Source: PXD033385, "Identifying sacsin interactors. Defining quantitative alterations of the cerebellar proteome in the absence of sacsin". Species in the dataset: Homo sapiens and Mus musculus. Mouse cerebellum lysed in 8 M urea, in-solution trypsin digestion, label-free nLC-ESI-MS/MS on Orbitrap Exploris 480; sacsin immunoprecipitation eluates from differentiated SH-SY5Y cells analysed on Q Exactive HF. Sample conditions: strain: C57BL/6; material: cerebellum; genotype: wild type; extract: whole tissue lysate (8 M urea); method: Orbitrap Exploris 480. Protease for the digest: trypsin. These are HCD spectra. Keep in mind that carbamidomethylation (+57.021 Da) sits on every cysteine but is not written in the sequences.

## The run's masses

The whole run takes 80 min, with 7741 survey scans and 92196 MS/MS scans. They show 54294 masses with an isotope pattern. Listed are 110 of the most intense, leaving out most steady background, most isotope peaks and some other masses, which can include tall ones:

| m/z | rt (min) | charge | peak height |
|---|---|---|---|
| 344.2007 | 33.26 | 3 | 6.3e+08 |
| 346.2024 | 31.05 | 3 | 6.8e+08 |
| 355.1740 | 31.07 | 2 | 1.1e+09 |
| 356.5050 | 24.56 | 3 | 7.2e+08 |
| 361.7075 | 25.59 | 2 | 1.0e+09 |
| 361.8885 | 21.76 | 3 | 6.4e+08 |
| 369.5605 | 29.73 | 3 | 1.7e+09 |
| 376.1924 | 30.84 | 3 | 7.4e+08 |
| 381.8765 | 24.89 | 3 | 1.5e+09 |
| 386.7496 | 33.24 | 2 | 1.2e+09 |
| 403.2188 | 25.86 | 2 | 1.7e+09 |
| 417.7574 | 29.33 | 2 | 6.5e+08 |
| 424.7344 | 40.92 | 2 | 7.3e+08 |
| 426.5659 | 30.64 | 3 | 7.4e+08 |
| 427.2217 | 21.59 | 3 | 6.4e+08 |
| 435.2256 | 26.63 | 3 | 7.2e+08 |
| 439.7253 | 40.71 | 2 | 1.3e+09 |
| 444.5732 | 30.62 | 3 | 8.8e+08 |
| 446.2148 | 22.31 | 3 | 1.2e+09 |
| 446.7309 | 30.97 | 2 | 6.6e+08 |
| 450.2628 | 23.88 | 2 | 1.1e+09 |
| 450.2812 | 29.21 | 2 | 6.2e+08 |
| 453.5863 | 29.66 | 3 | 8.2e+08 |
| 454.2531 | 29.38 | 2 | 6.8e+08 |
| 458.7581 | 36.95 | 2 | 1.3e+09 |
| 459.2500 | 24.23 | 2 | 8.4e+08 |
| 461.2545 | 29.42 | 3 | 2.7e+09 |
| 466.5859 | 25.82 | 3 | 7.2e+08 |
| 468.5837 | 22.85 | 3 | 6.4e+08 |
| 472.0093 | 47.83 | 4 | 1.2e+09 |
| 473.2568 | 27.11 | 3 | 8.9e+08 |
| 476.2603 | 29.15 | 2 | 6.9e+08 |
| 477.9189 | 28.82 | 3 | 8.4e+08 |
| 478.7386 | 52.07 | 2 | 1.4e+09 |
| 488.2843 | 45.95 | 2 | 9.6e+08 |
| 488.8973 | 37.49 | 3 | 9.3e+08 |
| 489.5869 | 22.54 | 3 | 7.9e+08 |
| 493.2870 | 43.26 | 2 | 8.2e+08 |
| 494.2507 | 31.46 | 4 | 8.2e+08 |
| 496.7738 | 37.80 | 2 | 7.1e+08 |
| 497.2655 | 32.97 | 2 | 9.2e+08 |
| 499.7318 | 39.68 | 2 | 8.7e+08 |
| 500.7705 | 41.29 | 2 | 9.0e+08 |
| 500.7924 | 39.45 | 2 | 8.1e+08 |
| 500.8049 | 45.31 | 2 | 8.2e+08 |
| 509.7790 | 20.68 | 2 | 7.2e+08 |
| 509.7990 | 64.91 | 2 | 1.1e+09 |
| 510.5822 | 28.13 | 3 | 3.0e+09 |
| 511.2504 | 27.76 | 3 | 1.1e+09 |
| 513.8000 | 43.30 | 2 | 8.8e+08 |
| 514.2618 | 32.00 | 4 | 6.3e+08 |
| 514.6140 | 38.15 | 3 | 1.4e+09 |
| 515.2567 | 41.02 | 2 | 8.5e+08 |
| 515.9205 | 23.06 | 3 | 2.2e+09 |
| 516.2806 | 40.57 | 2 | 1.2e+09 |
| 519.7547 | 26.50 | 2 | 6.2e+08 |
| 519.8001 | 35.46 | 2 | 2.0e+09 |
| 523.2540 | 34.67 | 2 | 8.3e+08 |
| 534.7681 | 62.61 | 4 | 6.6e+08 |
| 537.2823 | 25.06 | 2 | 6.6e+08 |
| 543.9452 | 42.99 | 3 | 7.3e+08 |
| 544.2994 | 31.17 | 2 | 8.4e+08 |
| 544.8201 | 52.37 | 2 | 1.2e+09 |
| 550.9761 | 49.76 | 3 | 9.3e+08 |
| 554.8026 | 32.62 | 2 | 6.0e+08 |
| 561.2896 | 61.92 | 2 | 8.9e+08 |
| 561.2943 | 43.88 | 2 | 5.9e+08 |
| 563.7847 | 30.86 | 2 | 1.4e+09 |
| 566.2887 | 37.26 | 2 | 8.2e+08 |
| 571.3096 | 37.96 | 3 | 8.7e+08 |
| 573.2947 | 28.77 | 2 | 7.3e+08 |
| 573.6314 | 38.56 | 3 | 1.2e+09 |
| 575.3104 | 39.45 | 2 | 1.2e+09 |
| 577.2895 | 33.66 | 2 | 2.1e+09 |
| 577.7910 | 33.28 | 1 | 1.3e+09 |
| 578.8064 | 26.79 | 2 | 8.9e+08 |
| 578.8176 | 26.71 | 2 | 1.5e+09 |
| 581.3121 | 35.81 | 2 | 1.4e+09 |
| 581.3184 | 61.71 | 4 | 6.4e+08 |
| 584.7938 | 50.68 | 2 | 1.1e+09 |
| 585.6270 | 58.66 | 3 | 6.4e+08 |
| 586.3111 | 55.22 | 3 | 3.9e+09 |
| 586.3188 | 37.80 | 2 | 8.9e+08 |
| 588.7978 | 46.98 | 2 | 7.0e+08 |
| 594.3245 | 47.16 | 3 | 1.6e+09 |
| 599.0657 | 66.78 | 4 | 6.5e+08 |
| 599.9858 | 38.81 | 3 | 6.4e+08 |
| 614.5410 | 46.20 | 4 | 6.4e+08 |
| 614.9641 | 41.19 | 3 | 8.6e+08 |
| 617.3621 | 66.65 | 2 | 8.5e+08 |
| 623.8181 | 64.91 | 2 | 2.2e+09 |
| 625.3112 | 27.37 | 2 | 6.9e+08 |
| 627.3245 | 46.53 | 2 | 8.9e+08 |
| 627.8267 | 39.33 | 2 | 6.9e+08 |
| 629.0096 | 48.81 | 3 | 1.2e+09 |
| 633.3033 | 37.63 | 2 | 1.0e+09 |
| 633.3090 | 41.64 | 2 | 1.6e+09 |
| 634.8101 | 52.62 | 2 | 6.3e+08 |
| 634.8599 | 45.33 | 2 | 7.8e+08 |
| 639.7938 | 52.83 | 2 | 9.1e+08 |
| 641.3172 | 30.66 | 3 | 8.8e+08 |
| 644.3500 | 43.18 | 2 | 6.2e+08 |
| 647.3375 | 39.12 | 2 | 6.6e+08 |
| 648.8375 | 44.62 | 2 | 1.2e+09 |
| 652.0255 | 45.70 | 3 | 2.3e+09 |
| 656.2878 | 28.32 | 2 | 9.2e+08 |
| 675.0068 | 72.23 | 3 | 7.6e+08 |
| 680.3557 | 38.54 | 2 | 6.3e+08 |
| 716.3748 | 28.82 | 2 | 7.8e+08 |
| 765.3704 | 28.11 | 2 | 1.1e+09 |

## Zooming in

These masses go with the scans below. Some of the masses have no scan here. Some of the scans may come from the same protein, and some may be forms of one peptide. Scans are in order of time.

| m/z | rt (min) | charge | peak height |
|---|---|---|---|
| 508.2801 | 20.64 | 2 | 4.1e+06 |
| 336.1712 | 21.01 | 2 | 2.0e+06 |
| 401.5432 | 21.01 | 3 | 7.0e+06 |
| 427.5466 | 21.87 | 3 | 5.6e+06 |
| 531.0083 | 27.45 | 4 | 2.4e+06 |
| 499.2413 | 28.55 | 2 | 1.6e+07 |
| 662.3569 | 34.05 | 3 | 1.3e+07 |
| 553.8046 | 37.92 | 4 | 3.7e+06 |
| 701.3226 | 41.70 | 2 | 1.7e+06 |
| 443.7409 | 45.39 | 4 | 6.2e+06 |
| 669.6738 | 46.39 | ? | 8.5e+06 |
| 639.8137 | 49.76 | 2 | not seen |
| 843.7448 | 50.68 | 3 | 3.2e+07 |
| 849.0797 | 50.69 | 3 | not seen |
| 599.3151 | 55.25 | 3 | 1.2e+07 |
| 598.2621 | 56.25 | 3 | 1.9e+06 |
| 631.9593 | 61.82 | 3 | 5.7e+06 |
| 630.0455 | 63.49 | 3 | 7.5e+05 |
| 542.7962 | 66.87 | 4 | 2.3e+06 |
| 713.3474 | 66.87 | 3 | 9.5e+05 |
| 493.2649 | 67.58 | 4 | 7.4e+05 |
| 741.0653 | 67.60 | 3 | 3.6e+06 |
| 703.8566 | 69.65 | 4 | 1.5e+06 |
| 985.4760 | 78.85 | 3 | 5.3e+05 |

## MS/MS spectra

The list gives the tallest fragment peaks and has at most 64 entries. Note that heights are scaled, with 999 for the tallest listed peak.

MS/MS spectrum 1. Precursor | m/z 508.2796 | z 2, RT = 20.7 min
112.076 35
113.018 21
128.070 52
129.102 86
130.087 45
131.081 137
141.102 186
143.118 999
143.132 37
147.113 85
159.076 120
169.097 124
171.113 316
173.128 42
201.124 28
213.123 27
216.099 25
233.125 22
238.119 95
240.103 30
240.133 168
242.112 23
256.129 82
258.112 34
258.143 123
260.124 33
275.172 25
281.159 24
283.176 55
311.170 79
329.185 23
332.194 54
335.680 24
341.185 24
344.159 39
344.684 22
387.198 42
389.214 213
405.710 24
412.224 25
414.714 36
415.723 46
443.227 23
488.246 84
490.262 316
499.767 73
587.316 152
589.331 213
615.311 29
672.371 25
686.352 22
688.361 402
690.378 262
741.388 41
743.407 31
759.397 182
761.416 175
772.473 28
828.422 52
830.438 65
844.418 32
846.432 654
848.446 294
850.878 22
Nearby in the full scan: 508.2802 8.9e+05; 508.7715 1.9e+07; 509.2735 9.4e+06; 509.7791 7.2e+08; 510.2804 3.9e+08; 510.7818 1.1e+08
Ion assignments: 129.102: y1-18, 130.087: y1-17, 147.113: y1, 240.133: b2-17, 311.170: b3-17, 332.194: y3, 335.680: y6-18^2+, 344.684: y6^2+, 443.227: y4-17, 499.767: prec-17^2+, 688.361: y6, 741.388: y7-18, 759.397: y7
Peptide call: KQALDQANK 60%
From: Janus kinase and microtubule-interacting protein 3 (JAKMIP3, Q5VZ66, Homo sapiens), if the peptide is right

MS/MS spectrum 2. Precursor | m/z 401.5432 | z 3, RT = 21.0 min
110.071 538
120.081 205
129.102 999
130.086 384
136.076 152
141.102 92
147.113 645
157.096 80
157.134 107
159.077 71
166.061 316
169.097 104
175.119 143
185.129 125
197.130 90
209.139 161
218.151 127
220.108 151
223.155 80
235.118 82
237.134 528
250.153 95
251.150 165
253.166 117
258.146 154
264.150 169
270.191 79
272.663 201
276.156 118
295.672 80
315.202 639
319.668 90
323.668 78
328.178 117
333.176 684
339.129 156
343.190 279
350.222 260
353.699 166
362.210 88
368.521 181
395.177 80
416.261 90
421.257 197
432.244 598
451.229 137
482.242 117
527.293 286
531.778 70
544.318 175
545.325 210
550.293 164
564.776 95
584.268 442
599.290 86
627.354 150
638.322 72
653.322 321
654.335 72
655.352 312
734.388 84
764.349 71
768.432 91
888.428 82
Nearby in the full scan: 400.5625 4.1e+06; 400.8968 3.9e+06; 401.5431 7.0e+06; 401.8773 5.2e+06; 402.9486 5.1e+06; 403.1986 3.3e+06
Ion assignments: 110.071: imm H, 129.102: y1-18, 130.086: y1-17, 147.113: y1, 209.139: a2, 218.151: y2, 237.134: b2, 315.202: y3, 339.129: PSGD(-h2o) internal, 350.222: b3, 368.521: y11^3+, 421.257: b4, 451.229: y5-18, 550.293: b5, 653.322: y7, 734.388: b7, 764.349: y8-18, 888.428: b9
Peptide call: VHLAEPSGD(-h2o)PAK 80%; or VHLAEPS(-h2o)GDPAK 5%
The site of the modification is ambiguous.
From: 14 kDa phosphohistidine phosphatase (Phpt1, Q9DAK9)

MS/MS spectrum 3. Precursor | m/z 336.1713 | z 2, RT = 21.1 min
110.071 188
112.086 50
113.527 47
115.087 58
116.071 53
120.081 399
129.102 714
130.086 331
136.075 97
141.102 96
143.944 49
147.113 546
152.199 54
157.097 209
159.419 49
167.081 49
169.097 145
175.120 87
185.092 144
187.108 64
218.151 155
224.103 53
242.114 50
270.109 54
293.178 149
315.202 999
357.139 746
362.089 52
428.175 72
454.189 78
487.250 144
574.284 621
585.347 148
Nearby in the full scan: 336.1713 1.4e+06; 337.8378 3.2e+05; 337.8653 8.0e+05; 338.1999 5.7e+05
Ion assignments: 129.102: y1-18, 130.086: y1-17, 141.102: PA-28 internal, 147.113: y1, 157.097: a2, 167.081: b2-18, 169.097: PA internal, 185.092: b2, 218.151: y2, 224.103: b3-18, 242.114: b3, 270.109: GDP internal, 315.202: y3, 357.139: b4, 454.189: b5, 487.250: y5, 574.284: y6
Peptide call: PSGDPAK 99%
From: 14 kDa phosphohistidine phosphatase (Phpt1, Q9DAK9)

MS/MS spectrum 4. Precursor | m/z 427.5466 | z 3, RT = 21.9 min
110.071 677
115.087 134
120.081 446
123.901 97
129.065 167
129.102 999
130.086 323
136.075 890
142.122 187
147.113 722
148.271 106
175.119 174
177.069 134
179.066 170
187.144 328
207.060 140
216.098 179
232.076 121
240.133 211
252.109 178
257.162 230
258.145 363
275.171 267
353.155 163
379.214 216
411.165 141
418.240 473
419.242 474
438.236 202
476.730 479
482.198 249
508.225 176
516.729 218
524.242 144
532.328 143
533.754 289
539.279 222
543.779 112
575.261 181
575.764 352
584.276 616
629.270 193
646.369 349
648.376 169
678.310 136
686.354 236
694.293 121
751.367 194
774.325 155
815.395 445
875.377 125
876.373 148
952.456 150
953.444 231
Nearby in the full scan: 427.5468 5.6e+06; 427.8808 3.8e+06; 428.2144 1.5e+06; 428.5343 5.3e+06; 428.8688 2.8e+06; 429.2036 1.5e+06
Ion assignments: 110.071: imm H, 120.081: imm F, 129.102: y1-18, 130.086: y1-17, 136.075: imm Y, 147.113: y1, 187.144: a2, 216.098: TN internal, 252.109: NH internal, 257.162: y2-18, 258.145: y2-17, 275.171: y2, 353.155: TNH internal, 438.236: y3, 476.730: y7^2+, 482.198: TNHE internal, 533.754: y8^2+, 539.279: y4, 575.764: y9-17^2+, 584.276: y9^2+, 686.354: y5, 815.395: y6, 952.456: y7
Peptide call: LTNHEFTYQK 99%
From: Ras GTPase-activating protein 3 (Rasa3, Q60790)

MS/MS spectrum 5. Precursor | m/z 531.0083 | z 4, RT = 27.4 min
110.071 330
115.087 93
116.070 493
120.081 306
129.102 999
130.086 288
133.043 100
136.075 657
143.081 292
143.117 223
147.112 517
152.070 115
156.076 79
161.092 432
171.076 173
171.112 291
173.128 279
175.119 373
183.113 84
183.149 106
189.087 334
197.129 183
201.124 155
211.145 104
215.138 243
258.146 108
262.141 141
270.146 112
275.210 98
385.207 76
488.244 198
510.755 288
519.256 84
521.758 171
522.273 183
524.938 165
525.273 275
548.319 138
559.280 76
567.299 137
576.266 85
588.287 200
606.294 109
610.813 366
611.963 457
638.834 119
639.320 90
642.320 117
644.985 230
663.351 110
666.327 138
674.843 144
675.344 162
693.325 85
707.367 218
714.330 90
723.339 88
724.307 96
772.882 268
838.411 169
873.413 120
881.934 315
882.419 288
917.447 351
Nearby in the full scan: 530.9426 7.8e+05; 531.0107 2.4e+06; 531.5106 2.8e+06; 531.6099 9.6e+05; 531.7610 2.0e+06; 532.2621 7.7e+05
Ion assignments: 110.071: imm H, 129.102: y1-18, 130.086: y1-17, 133.043: imm C(cam), 147.112: y1, 161.092: a2, 171.076: b2-18, 189.087: b2, 258.146: VAS internal, 270.146: b3-18, 275.210: y2, 488.244: y8-17^2+, 548.319: y4, 559.280: y13^3+, 588.287: y14^3+, 611.963: y15^3+, 638.834: y10^2+, 644.985: y16^3+, 663.351: y5, 707.367: y11^2+, 772.882: y12^2+, 838.411: y13^2+, 873.413: y14-17^2+, 881.934: y14^2+, 917.447: y15^2+
Peptide call: STVASMMHRQETVDCLKK 90%
From: Calcium/calmodulin-dependent protein kinase type II subunit delta (Camk2d, Q6PHZ2)

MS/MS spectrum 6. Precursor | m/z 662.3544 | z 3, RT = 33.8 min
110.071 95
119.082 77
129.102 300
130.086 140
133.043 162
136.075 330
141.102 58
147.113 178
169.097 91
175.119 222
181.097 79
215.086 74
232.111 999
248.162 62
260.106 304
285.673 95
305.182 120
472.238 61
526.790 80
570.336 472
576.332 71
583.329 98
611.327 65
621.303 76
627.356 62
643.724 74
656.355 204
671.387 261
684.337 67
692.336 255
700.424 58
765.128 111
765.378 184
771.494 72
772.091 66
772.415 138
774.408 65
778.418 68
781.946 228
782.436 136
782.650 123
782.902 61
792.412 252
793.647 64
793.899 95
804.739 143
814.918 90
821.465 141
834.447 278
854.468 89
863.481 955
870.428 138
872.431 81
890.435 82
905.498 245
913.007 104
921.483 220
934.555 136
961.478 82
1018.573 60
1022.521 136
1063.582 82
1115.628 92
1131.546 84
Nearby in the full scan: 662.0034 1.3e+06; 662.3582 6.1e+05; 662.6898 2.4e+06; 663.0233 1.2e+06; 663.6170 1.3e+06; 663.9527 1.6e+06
Ion assignments: 129.102: y1-18, 130.086: y1-17, 133.043: a1, 136.075: imm Y, 147.113: y1, 232.111: a2, 248.162: y2, 260.106: b2, 305.182: y3, 576.332: y6, 611.327: YYRK internal, 656.355: prec-18^3+, 700.424: y13^2+, 774.408: y8-18, 781.946: y14^2+, 792.412: y8, 854.468: y15-18^2+, 863.481: y15^2+, 870.428: b6, 905.498: y9, 913.007: y16^2+, 1018.573: y10, 1115.628: y11
Peptide call: CVYYRKPLLESGTLGTK 99%
From: Ubiquitin-like modifier-activating enzyme 1 (Uba1, Q02053) (or a close relative)
Likely interfering peptide: KNNTYAPTATSYTPNLAR/3 at m/z 661.67, with 175.119: y1, 570.336: y5, 671.387: y6, 692.336: b6, 834.447: y7, 890.435: b8, 921.483: y8, 961.478: b9, 1022.521: y9

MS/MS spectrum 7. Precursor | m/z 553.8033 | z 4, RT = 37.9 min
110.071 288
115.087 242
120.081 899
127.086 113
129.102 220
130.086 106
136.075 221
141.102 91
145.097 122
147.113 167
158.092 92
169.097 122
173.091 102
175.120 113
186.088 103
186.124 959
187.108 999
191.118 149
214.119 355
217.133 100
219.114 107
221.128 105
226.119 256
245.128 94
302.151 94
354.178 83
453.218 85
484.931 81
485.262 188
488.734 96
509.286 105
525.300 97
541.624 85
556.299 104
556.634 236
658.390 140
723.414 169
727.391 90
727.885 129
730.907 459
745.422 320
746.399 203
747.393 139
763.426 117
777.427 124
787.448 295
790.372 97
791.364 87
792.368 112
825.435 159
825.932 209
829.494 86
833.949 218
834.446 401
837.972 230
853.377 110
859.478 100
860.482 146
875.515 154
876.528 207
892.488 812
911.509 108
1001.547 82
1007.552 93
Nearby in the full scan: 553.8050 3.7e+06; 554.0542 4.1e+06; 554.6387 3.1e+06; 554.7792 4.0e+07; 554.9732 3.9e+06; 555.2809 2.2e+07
Ion assignments: 110.071: imm H, 120.081: imm F, 129.102: y1-18, 130.086: y1-17, 145.097: a2, 147.113: y1, 173.091: b2, 302.151: b3-18, 525.300: y15^3+, 730.907: y14^2+, 787.448: y15^2+, 837.972: y16^2+, 911.509: y17^2+
Peptide call: ATFAFTLGSAHTPGRPPRVTK 90%
From: Myotubularin-related protein 5 (Sbf1, Q6ZPE2)

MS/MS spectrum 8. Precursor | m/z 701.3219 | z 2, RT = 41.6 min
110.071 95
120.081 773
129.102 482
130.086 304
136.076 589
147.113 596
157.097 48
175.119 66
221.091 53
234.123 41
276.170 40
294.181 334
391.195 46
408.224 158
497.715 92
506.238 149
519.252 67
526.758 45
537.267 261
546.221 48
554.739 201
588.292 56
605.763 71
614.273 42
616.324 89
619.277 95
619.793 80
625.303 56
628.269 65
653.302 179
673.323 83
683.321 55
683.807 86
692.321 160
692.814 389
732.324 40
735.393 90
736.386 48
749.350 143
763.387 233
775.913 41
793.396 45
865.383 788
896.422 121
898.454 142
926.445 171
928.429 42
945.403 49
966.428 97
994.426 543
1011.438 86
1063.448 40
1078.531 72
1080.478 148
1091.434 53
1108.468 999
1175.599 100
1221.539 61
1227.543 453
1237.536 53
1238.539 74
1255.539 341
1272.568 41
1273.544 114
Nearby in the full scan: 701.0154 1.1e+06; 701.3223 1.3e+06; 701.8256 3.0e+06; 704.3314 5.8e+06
Ion assignments: 120.081: imm F, 129.102: y1-18, 130.086: y1-17, 136.076: imm Y, 147.113: y1, 221.091: b2, 276.170: y2-18, 294.181: y2, 391.195: y3-17, 408.224: y3, 497.715: b8^2+, 506.238: b4, 519.252: y4-18, 526.758: y8^2+, 537.267: y4, 546.221: b9-17^2+, 554.739: b9^2+, 619.793: y10^2+, 628.269: b10^2+, 653.302: b5, 692.321: prec-18^2+, 692.814: prec-17^2+, 732.324: y6-17, 749.350: y6, 865.383: b7, 896.422: y7, 966.428: a8, 994.426: b8, 1080.478: a9, 1091.434: b9-17, 1108.468: b9, 1221.539: y10-17, 1227.543: a10, 1237.536: b10-18, 1238.539: b10-18 iso1, 1255.539: b10
Peptide call: YGERFPDENFK 99%
From: Peptidyl-prolyl cis-trans isomerase B (Ppib, P24369)

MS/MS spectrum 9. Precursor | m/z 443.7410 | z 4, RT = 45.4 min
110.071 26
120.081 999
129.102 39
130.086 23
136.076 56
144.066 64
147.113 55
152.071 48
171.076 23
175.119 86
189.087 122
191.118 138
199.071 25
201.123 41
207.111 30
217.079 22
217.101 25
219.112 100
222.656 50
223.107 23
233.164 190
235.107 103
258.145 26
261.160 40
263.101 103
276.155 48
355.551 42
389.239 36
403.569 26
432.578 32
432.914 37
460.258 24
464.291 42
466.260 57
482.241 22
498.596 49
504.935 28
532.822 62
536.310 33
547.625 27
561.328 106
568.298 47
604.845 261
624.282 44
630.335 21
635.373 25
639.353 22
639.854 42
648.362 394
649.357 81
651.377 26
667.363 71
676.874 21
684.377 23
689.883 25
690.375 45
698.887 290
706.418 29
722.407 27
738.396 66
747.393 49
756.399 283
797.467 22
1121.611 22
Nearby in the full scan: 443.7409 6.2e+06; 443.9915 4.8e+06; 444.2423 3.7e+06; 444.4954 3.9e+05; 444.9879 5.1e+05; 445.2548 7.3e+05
Ion assignments: 110.071: imm H, 120.081: imm F, 171.076: TS-18 internal, 175.119: y1, 189.087: TS internal, 222.656: y3^2+, 233.164: a2, 235.107: FD-28 internal, 261.160: b2, 263.101: FD internal, 355.551: y8^3+, 403.569: y10^3+, 432.578: y11^3+, 432.914: y11^3+ iso1, 464.291: y7^2+, 466.260: y12^3+, 532.822: y8^2+, 561.328: y9^2+, 604.845: y10^2+, 639.353: y11-18^2+, 639.854: y11-17^2+, 648.362: y11^2+, 684.377: y5-17, 689.883: y12-18^2+, 690.375: y12-17^2+, 698.887: y12^2+, 747.393: y13-18^2+, 756.399: y13^2+, 797.467: y6-17
Peptide call: IFDTSSGHLIQELRR 99%
From: WD repeat domain phosphoinositide-interacting protein 3 (Wdr45b, Q9CR39)

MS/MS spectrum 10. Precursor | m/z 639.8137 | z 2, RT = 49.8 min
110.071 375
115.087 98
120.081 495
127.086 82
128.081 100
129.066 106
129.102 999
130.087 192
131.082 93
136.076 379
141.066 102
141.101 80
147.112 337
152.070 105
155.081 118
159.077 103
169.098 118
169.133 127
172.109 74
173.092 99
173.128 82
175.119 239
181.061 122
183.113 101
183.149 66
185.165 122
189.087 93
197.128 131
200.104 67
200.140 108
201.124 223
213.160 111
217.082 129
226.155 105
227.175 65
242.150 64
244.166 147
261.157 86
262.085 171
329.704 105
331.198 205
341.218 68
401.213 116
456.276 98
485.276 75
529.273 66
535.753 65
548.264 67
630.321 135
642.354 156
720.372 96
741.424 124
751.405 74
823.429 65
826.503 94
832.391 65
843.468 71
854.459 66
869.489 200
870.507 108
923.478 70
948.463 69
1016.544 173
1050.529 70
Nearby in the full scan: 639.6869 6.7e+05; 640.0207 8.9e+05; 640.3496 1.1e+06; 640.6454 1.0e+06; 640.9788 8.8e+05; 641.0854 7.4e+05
Ion assignments: 120.081: imm F, 175.119: y1, 262.085: b2, 341.218: QVI internal, 401.213: y3, 529.273: y4, 642.354: y5, 741.424: y6, 869.489: y7, 1016.544: y8
Peptide call: NM(ox)FQVIQPER isolated at M+1 85%; or N(deam)M(ox)FQVIQPER 5%
Either deamidation, or the instrument picked a heavier isotope.
From: Ras GTPase-activating protein 3 (Rasa3, Q60790)

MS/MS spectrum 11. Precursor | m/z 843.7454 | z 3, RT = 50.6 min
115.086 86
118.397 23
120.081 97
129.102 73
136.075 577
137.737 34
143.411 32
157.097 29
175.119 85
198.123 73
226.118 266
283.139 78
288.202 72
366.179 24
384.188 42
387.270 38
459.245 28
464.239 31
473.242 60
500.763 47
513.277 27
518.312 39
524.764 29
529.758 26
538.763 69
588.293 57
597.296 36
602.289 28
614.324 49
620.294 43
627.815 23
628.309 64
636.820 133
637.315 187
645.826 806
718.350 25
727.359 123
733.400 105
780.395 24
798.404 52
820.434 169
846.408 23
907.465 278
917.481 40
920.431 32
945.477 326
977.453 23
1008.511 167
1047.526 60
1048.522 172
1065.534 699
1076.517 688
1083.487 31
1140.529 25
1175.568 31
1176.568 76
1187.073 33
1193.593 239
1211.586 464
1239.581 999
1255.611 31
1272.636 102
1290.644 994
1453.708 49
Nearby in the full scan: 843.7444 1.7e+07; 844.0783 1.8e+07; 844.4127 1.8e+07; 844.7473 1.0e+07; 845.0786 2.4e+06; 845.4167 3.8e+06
Ion assignments: nothing assigned
Peptide call: none found

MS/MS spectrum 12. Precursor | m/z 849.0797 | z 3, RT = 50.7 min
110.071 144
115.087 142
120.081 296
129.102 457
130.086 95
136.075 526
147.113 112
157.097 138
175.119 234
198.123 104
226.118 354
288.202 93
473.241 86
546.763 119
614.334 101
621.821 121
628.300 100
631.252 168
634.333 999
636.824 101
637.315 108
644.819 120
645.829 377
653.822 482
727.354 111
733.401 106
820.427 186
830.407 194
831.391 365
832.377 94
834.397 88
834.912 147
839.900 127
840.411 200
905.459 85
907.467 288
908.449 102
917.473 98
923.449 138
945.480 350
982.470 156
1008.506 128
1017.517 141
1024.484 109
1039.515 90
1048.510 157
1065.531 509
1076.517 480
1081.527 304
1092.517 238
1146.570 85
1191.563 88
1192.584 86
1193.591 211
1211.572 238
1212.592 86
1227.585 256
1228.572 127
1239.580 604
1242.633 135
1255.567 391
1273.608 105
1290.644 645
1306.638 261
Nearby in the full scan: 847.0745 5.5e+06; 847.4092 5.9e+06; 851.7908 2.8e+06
Ion assignments: nothing assigned
Peptide call: no reliable match

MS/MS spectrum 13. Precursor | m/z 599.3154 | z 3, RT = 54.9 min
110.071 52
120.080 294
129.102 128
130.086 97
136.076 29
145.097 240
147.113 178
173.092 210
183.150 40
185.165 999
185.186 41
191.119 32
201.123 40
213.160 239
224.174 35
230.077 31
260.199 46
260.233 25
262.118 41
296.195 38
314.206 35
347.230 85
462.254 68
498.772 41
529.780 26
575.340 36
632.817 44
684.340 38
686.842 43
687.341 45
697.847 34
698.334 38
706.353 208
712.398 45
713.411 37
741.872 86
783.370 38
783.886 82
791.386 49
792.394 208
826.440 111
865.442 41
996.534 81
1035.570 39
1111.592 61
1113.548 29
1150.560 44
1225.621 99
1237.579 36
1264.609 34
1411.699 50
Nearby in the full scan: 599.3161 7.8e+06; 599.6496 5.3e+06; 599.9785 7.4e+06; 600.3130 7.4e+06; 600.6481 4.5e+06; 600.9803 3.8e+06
Ion assignments: nothing assigned
Peptide call: unassigned

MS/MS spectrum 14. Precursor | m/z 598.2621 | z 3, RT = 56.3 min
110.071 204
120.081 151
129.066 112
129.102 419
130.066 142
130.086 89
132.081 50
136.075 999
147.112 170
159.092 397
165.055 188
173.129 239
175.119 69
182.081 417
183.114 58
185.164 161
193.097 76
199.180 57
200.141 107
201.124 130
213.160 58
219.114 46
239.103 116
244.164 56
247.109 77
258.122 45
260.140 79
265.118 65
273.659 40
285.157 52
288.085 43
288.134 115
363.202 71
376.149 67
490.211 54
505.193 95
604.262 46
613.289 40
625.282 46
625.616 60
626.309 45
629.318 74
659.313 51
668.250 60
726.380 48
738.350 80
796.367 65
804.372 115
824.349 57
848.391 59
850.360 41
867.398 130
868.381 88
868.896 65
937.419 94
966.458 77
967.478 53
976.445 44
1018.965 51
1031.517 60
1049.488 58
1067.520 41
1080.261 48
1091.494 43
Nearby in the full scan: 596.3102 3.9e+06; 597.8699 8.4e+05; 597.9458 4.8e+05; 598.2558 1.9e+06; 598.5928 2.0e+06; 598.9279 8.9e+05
Ion assignments: 136.075: imm Y, 159.092: imm W, 182.081: y1, 183.114: b2-17, 200.141: b2, 239.103: y2, 288.085: DDG internal, 363.202: b3, 376.149: YPD internal, 505.193: PDYE internal, 604.262: PDYEV internal, 738.350: b6, 850.360: b7-17, 867.398: b7, 966.458: b8, 1049.488: b9-18, 1067.520: b9
Peptide call: AKYPDYEVTWADDGY 98%
From: 14 kDa phosphohistidine phosphatase (Phpt1, Q9DAK9)

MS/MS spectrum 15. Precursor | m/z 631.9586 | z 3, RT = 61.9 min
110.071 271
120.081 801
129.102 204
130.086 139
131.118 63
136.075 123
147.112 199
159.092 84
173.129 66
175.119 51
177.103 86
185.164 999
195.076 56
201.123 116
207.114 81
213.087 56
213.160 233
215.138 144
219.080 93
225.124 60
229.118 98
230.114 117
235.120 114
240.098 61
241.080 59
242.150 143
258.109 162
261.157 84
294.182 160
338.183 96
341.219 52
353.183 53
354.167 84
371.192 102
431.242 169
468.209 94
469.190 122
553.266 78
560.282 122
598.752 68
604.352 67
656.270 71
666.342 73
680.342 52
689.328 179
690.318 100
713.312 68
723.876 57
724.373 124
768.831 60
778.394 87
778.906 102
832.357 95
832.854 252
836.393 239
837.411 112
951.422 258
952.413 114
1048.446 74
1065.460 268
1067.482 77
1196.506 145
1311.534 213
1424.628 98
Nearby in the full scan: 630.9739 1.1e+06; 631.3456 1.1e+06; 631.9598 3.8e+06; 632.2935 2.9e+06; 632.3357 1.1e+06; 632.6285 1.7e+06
Ion assignments: 110.071: imm H, 120.081: imm F, 129.102: y1-18, 130.086: y1-17, 147.112: y1, 185.164: a2, 201.123: LD-28 internal, 213.160: b2, 229.118: LD internal, 230.114: QE-28 internal, 240.098: QE-18 internal, 242.150: LQ internal, 258.109: QE internal, 294.182: y2, 341.219: b3, 353.183: LQE-18 internal, 371.192: LQE internal, 431.242: y3, 560.282: y4, 598.752: y9^2+, 656.270: y10^2+, 689.328: y5, 832.357: y13-18^2+, 832.854: y13-17^2+, 836.393: y6, 951.422: y7, 1048.446: y8-17, 1065.460: y8, 1196.506: y9, 1311.534: y10, 1424.628: y11
Peptide call: VLQELDMNDFEEHFK 99%
From: Formin-like protein 1 (Fmnl1, Q9JL26)

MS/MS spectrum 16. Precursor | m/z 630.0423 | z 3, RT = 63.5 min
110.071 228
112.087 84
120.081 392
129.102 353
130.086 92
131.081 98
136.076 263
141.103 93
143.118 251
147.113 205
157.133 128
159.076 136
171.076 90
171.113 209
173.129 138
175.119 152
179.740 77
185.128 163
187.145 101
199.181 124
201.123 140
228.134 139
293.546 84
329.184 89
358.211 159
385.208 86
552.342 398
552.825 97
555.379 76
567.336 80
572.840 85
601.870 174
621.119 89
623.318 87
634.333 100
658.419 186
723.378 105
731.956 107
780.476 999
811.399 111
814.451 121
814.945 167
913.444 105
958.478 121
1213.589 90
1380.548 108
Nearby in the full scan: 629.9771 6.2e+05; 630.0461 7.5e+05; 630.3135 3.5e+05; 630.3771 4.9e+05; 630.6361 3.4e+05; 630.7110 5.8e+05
Ion assignments: 112.087: imm R-17, 120.081: imm F, 131.081: GT-28 internal, 143.118: a2, 159.076: GT internal, 171.113: b2, 175.119: y1, 228.134: b3, 329.184: b4, 358.211: PFL internal, 552.342: y10^2+, 601.870: y11^2+, 658.419: y12^2+, 731.956: y13^2+, 780.476: y14^2+
Peptide call: GLGTPFLVPVPARPPLTR 90%
From: Probable inactive tRNA-specific adenosine deaminase-like protein 3 (Adat3, Q6PAT0)

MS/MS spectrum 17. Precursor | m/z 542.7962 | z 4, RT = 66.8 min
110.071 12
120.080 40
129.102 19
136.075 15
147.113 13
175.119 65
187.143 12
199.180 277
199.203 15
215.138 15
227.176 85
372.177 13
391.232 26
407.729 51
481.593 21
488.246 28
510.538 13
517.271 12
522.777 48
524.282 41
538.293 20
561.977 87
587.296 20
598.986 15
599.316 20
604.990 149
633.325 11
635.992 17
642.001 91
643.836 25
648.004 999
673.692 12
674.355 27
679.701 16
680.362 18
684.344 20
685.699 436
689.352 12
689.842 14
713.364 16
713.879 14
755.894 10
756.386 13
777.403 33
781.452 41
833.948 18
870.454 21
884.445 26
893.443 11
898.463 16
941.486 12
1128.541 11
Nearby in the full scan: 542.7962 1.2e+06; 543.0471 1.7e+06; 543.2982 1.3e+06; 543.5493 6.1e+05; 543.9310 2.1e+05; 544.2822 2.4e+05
Ion assignments: 175.119: y1, 199.180: a2, 227.176: b2, 372.177: LEE internal, 407.729: y7^2+, 481.593: y12^3+, 488.246: y4, 522.777: y9^2+, 524.282: y13^3+, 538.293: prec-18^4+, 561.977: y14^3+, 587.296: y10^2+, 604.990: y15^3+, 643.836: y11^2+, 648.004: y16^3+, 684.344: y6-17, 685.699: y17^3+, 777.403: y13-17^2+, 833.948: y14-17^2+, 898.463: y15-17^2+
Peptide call: LLEELQRLETELGRPSER 99%
From: Myotubularin-related protein 5 (Sbf1, Q6ZPE2)

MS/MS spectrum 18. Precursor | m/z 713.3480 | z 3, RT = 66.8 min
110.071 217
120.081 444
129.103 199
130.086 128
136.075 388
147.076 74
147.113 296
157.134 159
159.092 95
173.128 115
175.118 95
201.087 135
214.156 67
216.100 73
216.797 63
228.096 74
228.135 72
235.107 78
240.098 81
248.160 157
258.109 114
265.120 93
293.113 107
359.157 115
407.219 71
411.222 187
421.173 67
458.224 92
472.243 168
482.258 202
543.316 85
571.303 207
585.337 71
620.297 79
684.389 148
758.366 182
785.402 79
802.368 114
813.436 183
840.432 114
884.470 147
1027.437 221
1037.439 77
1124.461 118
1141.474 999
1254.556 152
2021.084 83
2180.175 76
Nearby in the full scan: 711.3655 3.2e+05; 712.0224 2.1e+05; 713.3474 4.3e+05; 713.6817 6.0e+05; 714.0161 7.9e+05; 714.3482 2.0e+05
Ion assignments: 120.081: imm F, 129.103: y1-18, 130.086: y1-17, 136.075: imm Y, 147.113: y1, 173.128: a2, 201.087: EA internal, 228.135: IN internal, 235.107: AY internal, 240.098: EQ-18 internal, 248.160: y2, 258.109: EQ internal, 359.157: TEQ internal, 411.222: y3, 458.224: b4, 482.258: y4, 571.303: b5, 684.389: b6, 758.366: y6, 813.436: b7, 884.470: b8, 1027.437: y9, 1124.461: y10-17, 1141.474: y10, 1254.556: y11
Peptide call: VTEQLIEAINN(-nh3)GDFEAYTK 60%; or VTEQLIEAIN(-nh3)NGDFEAYTK 10%
The site of the modification is ambiguous.
From: Calcium/calmodulin-dependent protein kinase type II subunit delta (Camk2d, Q6PHZ2), if the peptide is right

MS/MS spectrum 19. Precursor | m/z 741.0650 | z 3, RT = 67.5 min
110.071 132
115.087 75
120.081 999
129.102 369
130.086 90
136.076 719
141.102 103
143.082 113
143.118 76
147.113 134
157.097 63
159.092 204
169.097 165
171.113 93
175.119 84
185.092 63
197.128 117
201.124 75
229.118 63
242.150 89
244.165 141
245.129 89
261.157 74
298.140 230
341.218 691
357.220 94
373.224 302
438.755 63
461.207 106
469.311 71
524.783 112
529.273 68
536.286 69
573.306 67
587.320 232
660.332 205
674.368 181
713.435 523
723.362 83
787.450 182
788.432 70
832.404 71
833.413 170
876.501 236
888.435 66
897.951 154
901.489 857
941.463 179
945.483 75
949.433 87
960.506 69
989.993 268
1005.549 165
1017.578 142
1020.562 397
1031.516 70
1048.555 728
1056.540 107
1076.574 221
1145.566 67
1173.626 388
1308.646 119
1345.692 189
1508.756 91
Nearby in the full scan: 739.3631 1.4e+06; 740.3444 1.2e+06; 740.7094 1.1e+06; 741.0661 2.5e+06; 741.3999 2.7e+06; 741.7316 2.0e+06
Ion assignments: 120.081: imm F, 129.102: y1-18, 130.086: y1-17, 136.076: imm Y, 141.102: PA-28 internal, 147.113: y1, 169.097: PA internal, 171.113: y3^2+, 244.165: y2, 245.129: FP internal, 298.140: PAE internal, 341.218: y3, 357.220: y6^2+, 373.224: PFK internal, 438.755: y7^2+, 469.311: y4, 524.783: b9^2+, 536.286: YPFK internal, 573.306: b10^2+, 587.320: y10^2+, 674.368: b6, 713.435: y6, 787.450: b7, 876.501: y7, 901.489: b8, 1005.549: y8, 1020.562: a9, 1031.516: b9-17, 1048.555: b9, 1076.574: y9, 1173.626: y10, 1345.692: b12, 1508.756: b13
Peptide call: GAFRIEINFPAEYPFKPPK 99%
From: Ubiquitin-conjugating enzyme E2 L3 (Ube2l3, P68037)

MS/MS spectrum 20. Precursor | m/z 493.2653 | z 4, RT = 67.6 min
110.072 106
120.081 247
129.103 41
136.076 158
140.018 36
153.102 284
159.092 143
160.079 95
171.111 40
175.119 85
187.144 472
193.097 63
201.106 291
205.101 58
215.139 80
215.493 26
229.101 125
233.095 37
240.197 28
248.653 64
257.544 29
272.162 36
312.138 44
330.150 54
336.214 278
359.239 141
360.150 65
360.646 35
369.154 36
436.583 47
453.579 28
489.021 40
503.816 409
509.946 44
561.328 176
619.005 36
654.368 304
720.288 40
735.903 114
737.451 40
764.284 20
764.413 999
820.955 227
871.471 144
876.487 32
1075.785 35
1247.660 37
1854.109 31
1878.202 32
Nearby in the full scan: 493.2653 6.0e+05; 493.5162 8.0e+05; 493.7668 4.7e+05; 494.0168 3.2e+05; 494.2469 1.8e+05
Ion assignments: 110.072: imm H, 136.076: imm Y, 159.092: imm W, 171.111: LG internal, 175.119: y1, 187.144: TL-28 internal, 201.106: a2, 205.101: MT-28 internal, 215.139: TL internal, 229.101: b2, 233.095: MT internal, 248.653: y4^2+, 272.162: TLG internal, 312.138: b3-18, 330.150: b3, 336.214: y9^3+, 359.239: y3, 436.583: y11^3+, 503.816: y9^2+, 509.946: y13^3+, 561.328: y10^2+, 654.368: y11^2+, 735.903: y12^2+, 737.451: y7, 764.413: y13^2+, 820.955: y14^2+, 871.471: y15^2+
Peptide call: PMTLGYWDIRGLAHAIR 99%
From: Glutathione S-transferase Mu 7 (Gstm7, Q80W21) (or a close relative)

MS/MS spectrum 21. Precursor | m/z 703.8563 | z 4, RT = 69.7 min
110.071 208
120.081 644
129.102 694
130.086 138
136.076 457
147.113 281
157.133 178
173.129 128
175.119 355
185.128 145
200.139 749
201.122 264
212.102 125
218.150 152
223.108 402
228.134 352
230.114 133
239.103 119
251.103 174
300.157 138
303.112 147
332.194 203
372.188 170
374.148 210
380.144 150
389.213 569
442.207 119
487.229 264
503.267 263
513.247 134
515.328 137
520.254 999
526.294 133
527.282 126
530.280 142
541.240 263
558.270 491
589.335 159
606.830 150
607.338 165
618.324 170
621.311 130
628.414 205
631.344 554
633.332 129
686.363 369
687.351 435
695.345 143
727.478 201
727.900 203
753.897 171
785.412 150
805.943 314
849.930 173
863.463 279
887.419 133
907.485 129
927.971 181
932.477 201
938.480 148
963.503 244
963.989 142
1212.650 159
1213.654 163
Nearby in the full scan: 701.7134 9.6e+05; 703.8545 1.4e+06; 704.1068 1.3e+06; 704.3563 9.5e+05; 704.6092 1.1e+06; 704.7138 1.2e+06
Ion assignments: 200.139: a2, 228.134: b2, 527.282: b5, 606.830: y11^2+, 631.344: y6, 785.412: y14^2+, 849.930: y15^2+, 887.419: b8, 927.971: y17^2+, 963.503: y18^2+, 1212.650: y11, 1213.654: y11 iso1
Peptide call: NIADLMTQAGVEELDPENKIPTAQKS 90%
From: Heat shock factor-binding protein 1 (Hsbp1, Q9CQZ1)

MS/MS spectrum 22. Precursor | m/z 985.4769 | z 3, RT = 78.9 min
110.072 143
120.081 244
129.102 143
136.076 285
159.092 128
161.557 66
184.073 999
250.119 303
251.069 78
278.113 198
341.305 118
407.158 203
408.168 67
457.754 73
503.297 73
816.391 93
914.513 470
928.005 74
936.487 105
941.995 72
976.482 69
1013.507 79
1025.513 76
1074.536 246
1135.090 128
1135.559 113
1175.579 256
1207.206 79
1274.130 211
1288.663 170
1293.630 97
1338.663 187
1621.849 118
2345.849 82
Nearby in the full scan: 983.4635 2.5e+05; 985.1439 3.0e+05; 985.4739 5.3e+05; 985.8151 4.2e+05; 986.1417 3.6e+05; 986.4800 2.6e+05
Ion assignments: 110.072: imm H, 120.081: imm F, 136.076: imm Y, 159.092: imm W, 250.119: a2, 278.113: b2, 407.158: b3, 457.754: y9^2+, 503.297: y5, 914.513: y9, 936.487: y17^2+, 1074.536: y10, 1135.090: y20^2+, 1175.579: y11, 1274.130: y22^2+, 1288.663: y12, 1338.663: y23^2+, 1621.849: y15
Peptide call: NYEFMWNPHLGYILTCPSNLGTGLR isolated at M+1 90%
From: Creatine kinase B-type (Ckb, Q04447)

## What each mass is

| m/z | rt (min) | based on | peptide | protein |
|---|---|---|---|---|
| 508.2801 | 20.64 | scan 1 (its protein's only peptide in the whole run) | KQALDQANK (uncertain) | JAKMIP3, if the peptide is right (rests on one peptide) |
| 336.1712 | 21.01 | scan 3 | PSGDPAK | Phpt1 |
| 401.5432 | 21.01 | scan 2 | VHLAEPSGD(-h2o)PAK (site uncertain) | Phpt1 |
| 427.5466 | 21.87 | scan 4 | LTNHEFTYQK | Rasa3 |
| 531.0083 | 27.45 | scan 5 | STVASMMHRQETVDCLKK | Camk2d |
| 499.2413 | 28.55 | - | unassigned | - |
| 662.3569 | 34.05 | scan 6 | CVYYRKPLLESGTLGTK | Uba1 (or a close relative) |
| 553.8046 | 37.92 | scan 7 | ATFAFTLGSAHTPGRPPRVTK | Sbf1 |
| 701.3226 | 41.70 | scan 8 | YGERFPDENFK | Ppib |
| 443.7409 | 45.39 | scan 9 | IFDTSSGHLIQELRR | Wdr45b |
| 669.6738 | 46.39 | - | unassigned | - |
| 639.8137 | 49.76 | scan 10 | NM(ox)FQVIQPER isolated at M+1 | Rasa3 |
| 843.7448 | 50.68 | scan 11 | unassigned | - |
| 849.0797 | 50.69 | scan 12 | unassigned | - |
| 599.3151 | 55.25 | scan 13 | unassigned | - |
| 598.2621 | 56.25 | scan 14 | AKYPDYEVTWADDGY | Phpt1 |
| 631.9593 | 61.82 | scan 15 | VLQELDMNDFEEHFK | Fmnl1 |
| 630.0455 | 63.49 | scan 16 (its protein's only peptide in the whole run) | GLGTPFLVPVPARPPLTR | Adat3 (rests on one peptide) |
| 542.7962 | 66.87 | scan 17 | LLEELQRLETELGRPSER | Sbf1 |
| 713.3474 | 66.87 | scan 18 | VTEQLIEAINN(-nh3)GDFEAYTK (uncertain) | Camk2d, if the peptide is right |
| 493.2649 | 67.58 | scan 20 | PMTLGYWDIRGLAHAIR | Gstm7 (or a close relative) |
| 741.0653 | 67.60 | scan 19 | GAFRIEINFPAEYPFKPPK | Ube2l3 |
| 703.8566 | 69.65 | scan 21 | NIADLMTQAGVEELDPENKIPTAQKS | Hsbp1 |
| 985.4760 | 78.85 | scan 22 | NYEFMWNPHLGYILTCPSNLGTGLR isolated at M+1 | Ckb |

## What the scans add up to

- Scans 2, 3 and 14: 3 peptides of 14 kDa phosphohistidine phosphatase (Phpt1, Q9DAK9). These scans cover residues 26-37 and 110-124 of its 124 residues.
- Scans 4 and 10: 2 peptides of Ras GTPase-activating protein 3 (Rasa3, Q60790). These scans cover residues 605-614 and 644-653 of its 834 residues.
- Scans 7 and 17: 2 peptides of Myotubularin-related protein 5 (Sbf1, Q6ZPE2). These scans cover residues 1022-1042 and 1653-1670 of its 1867 residues.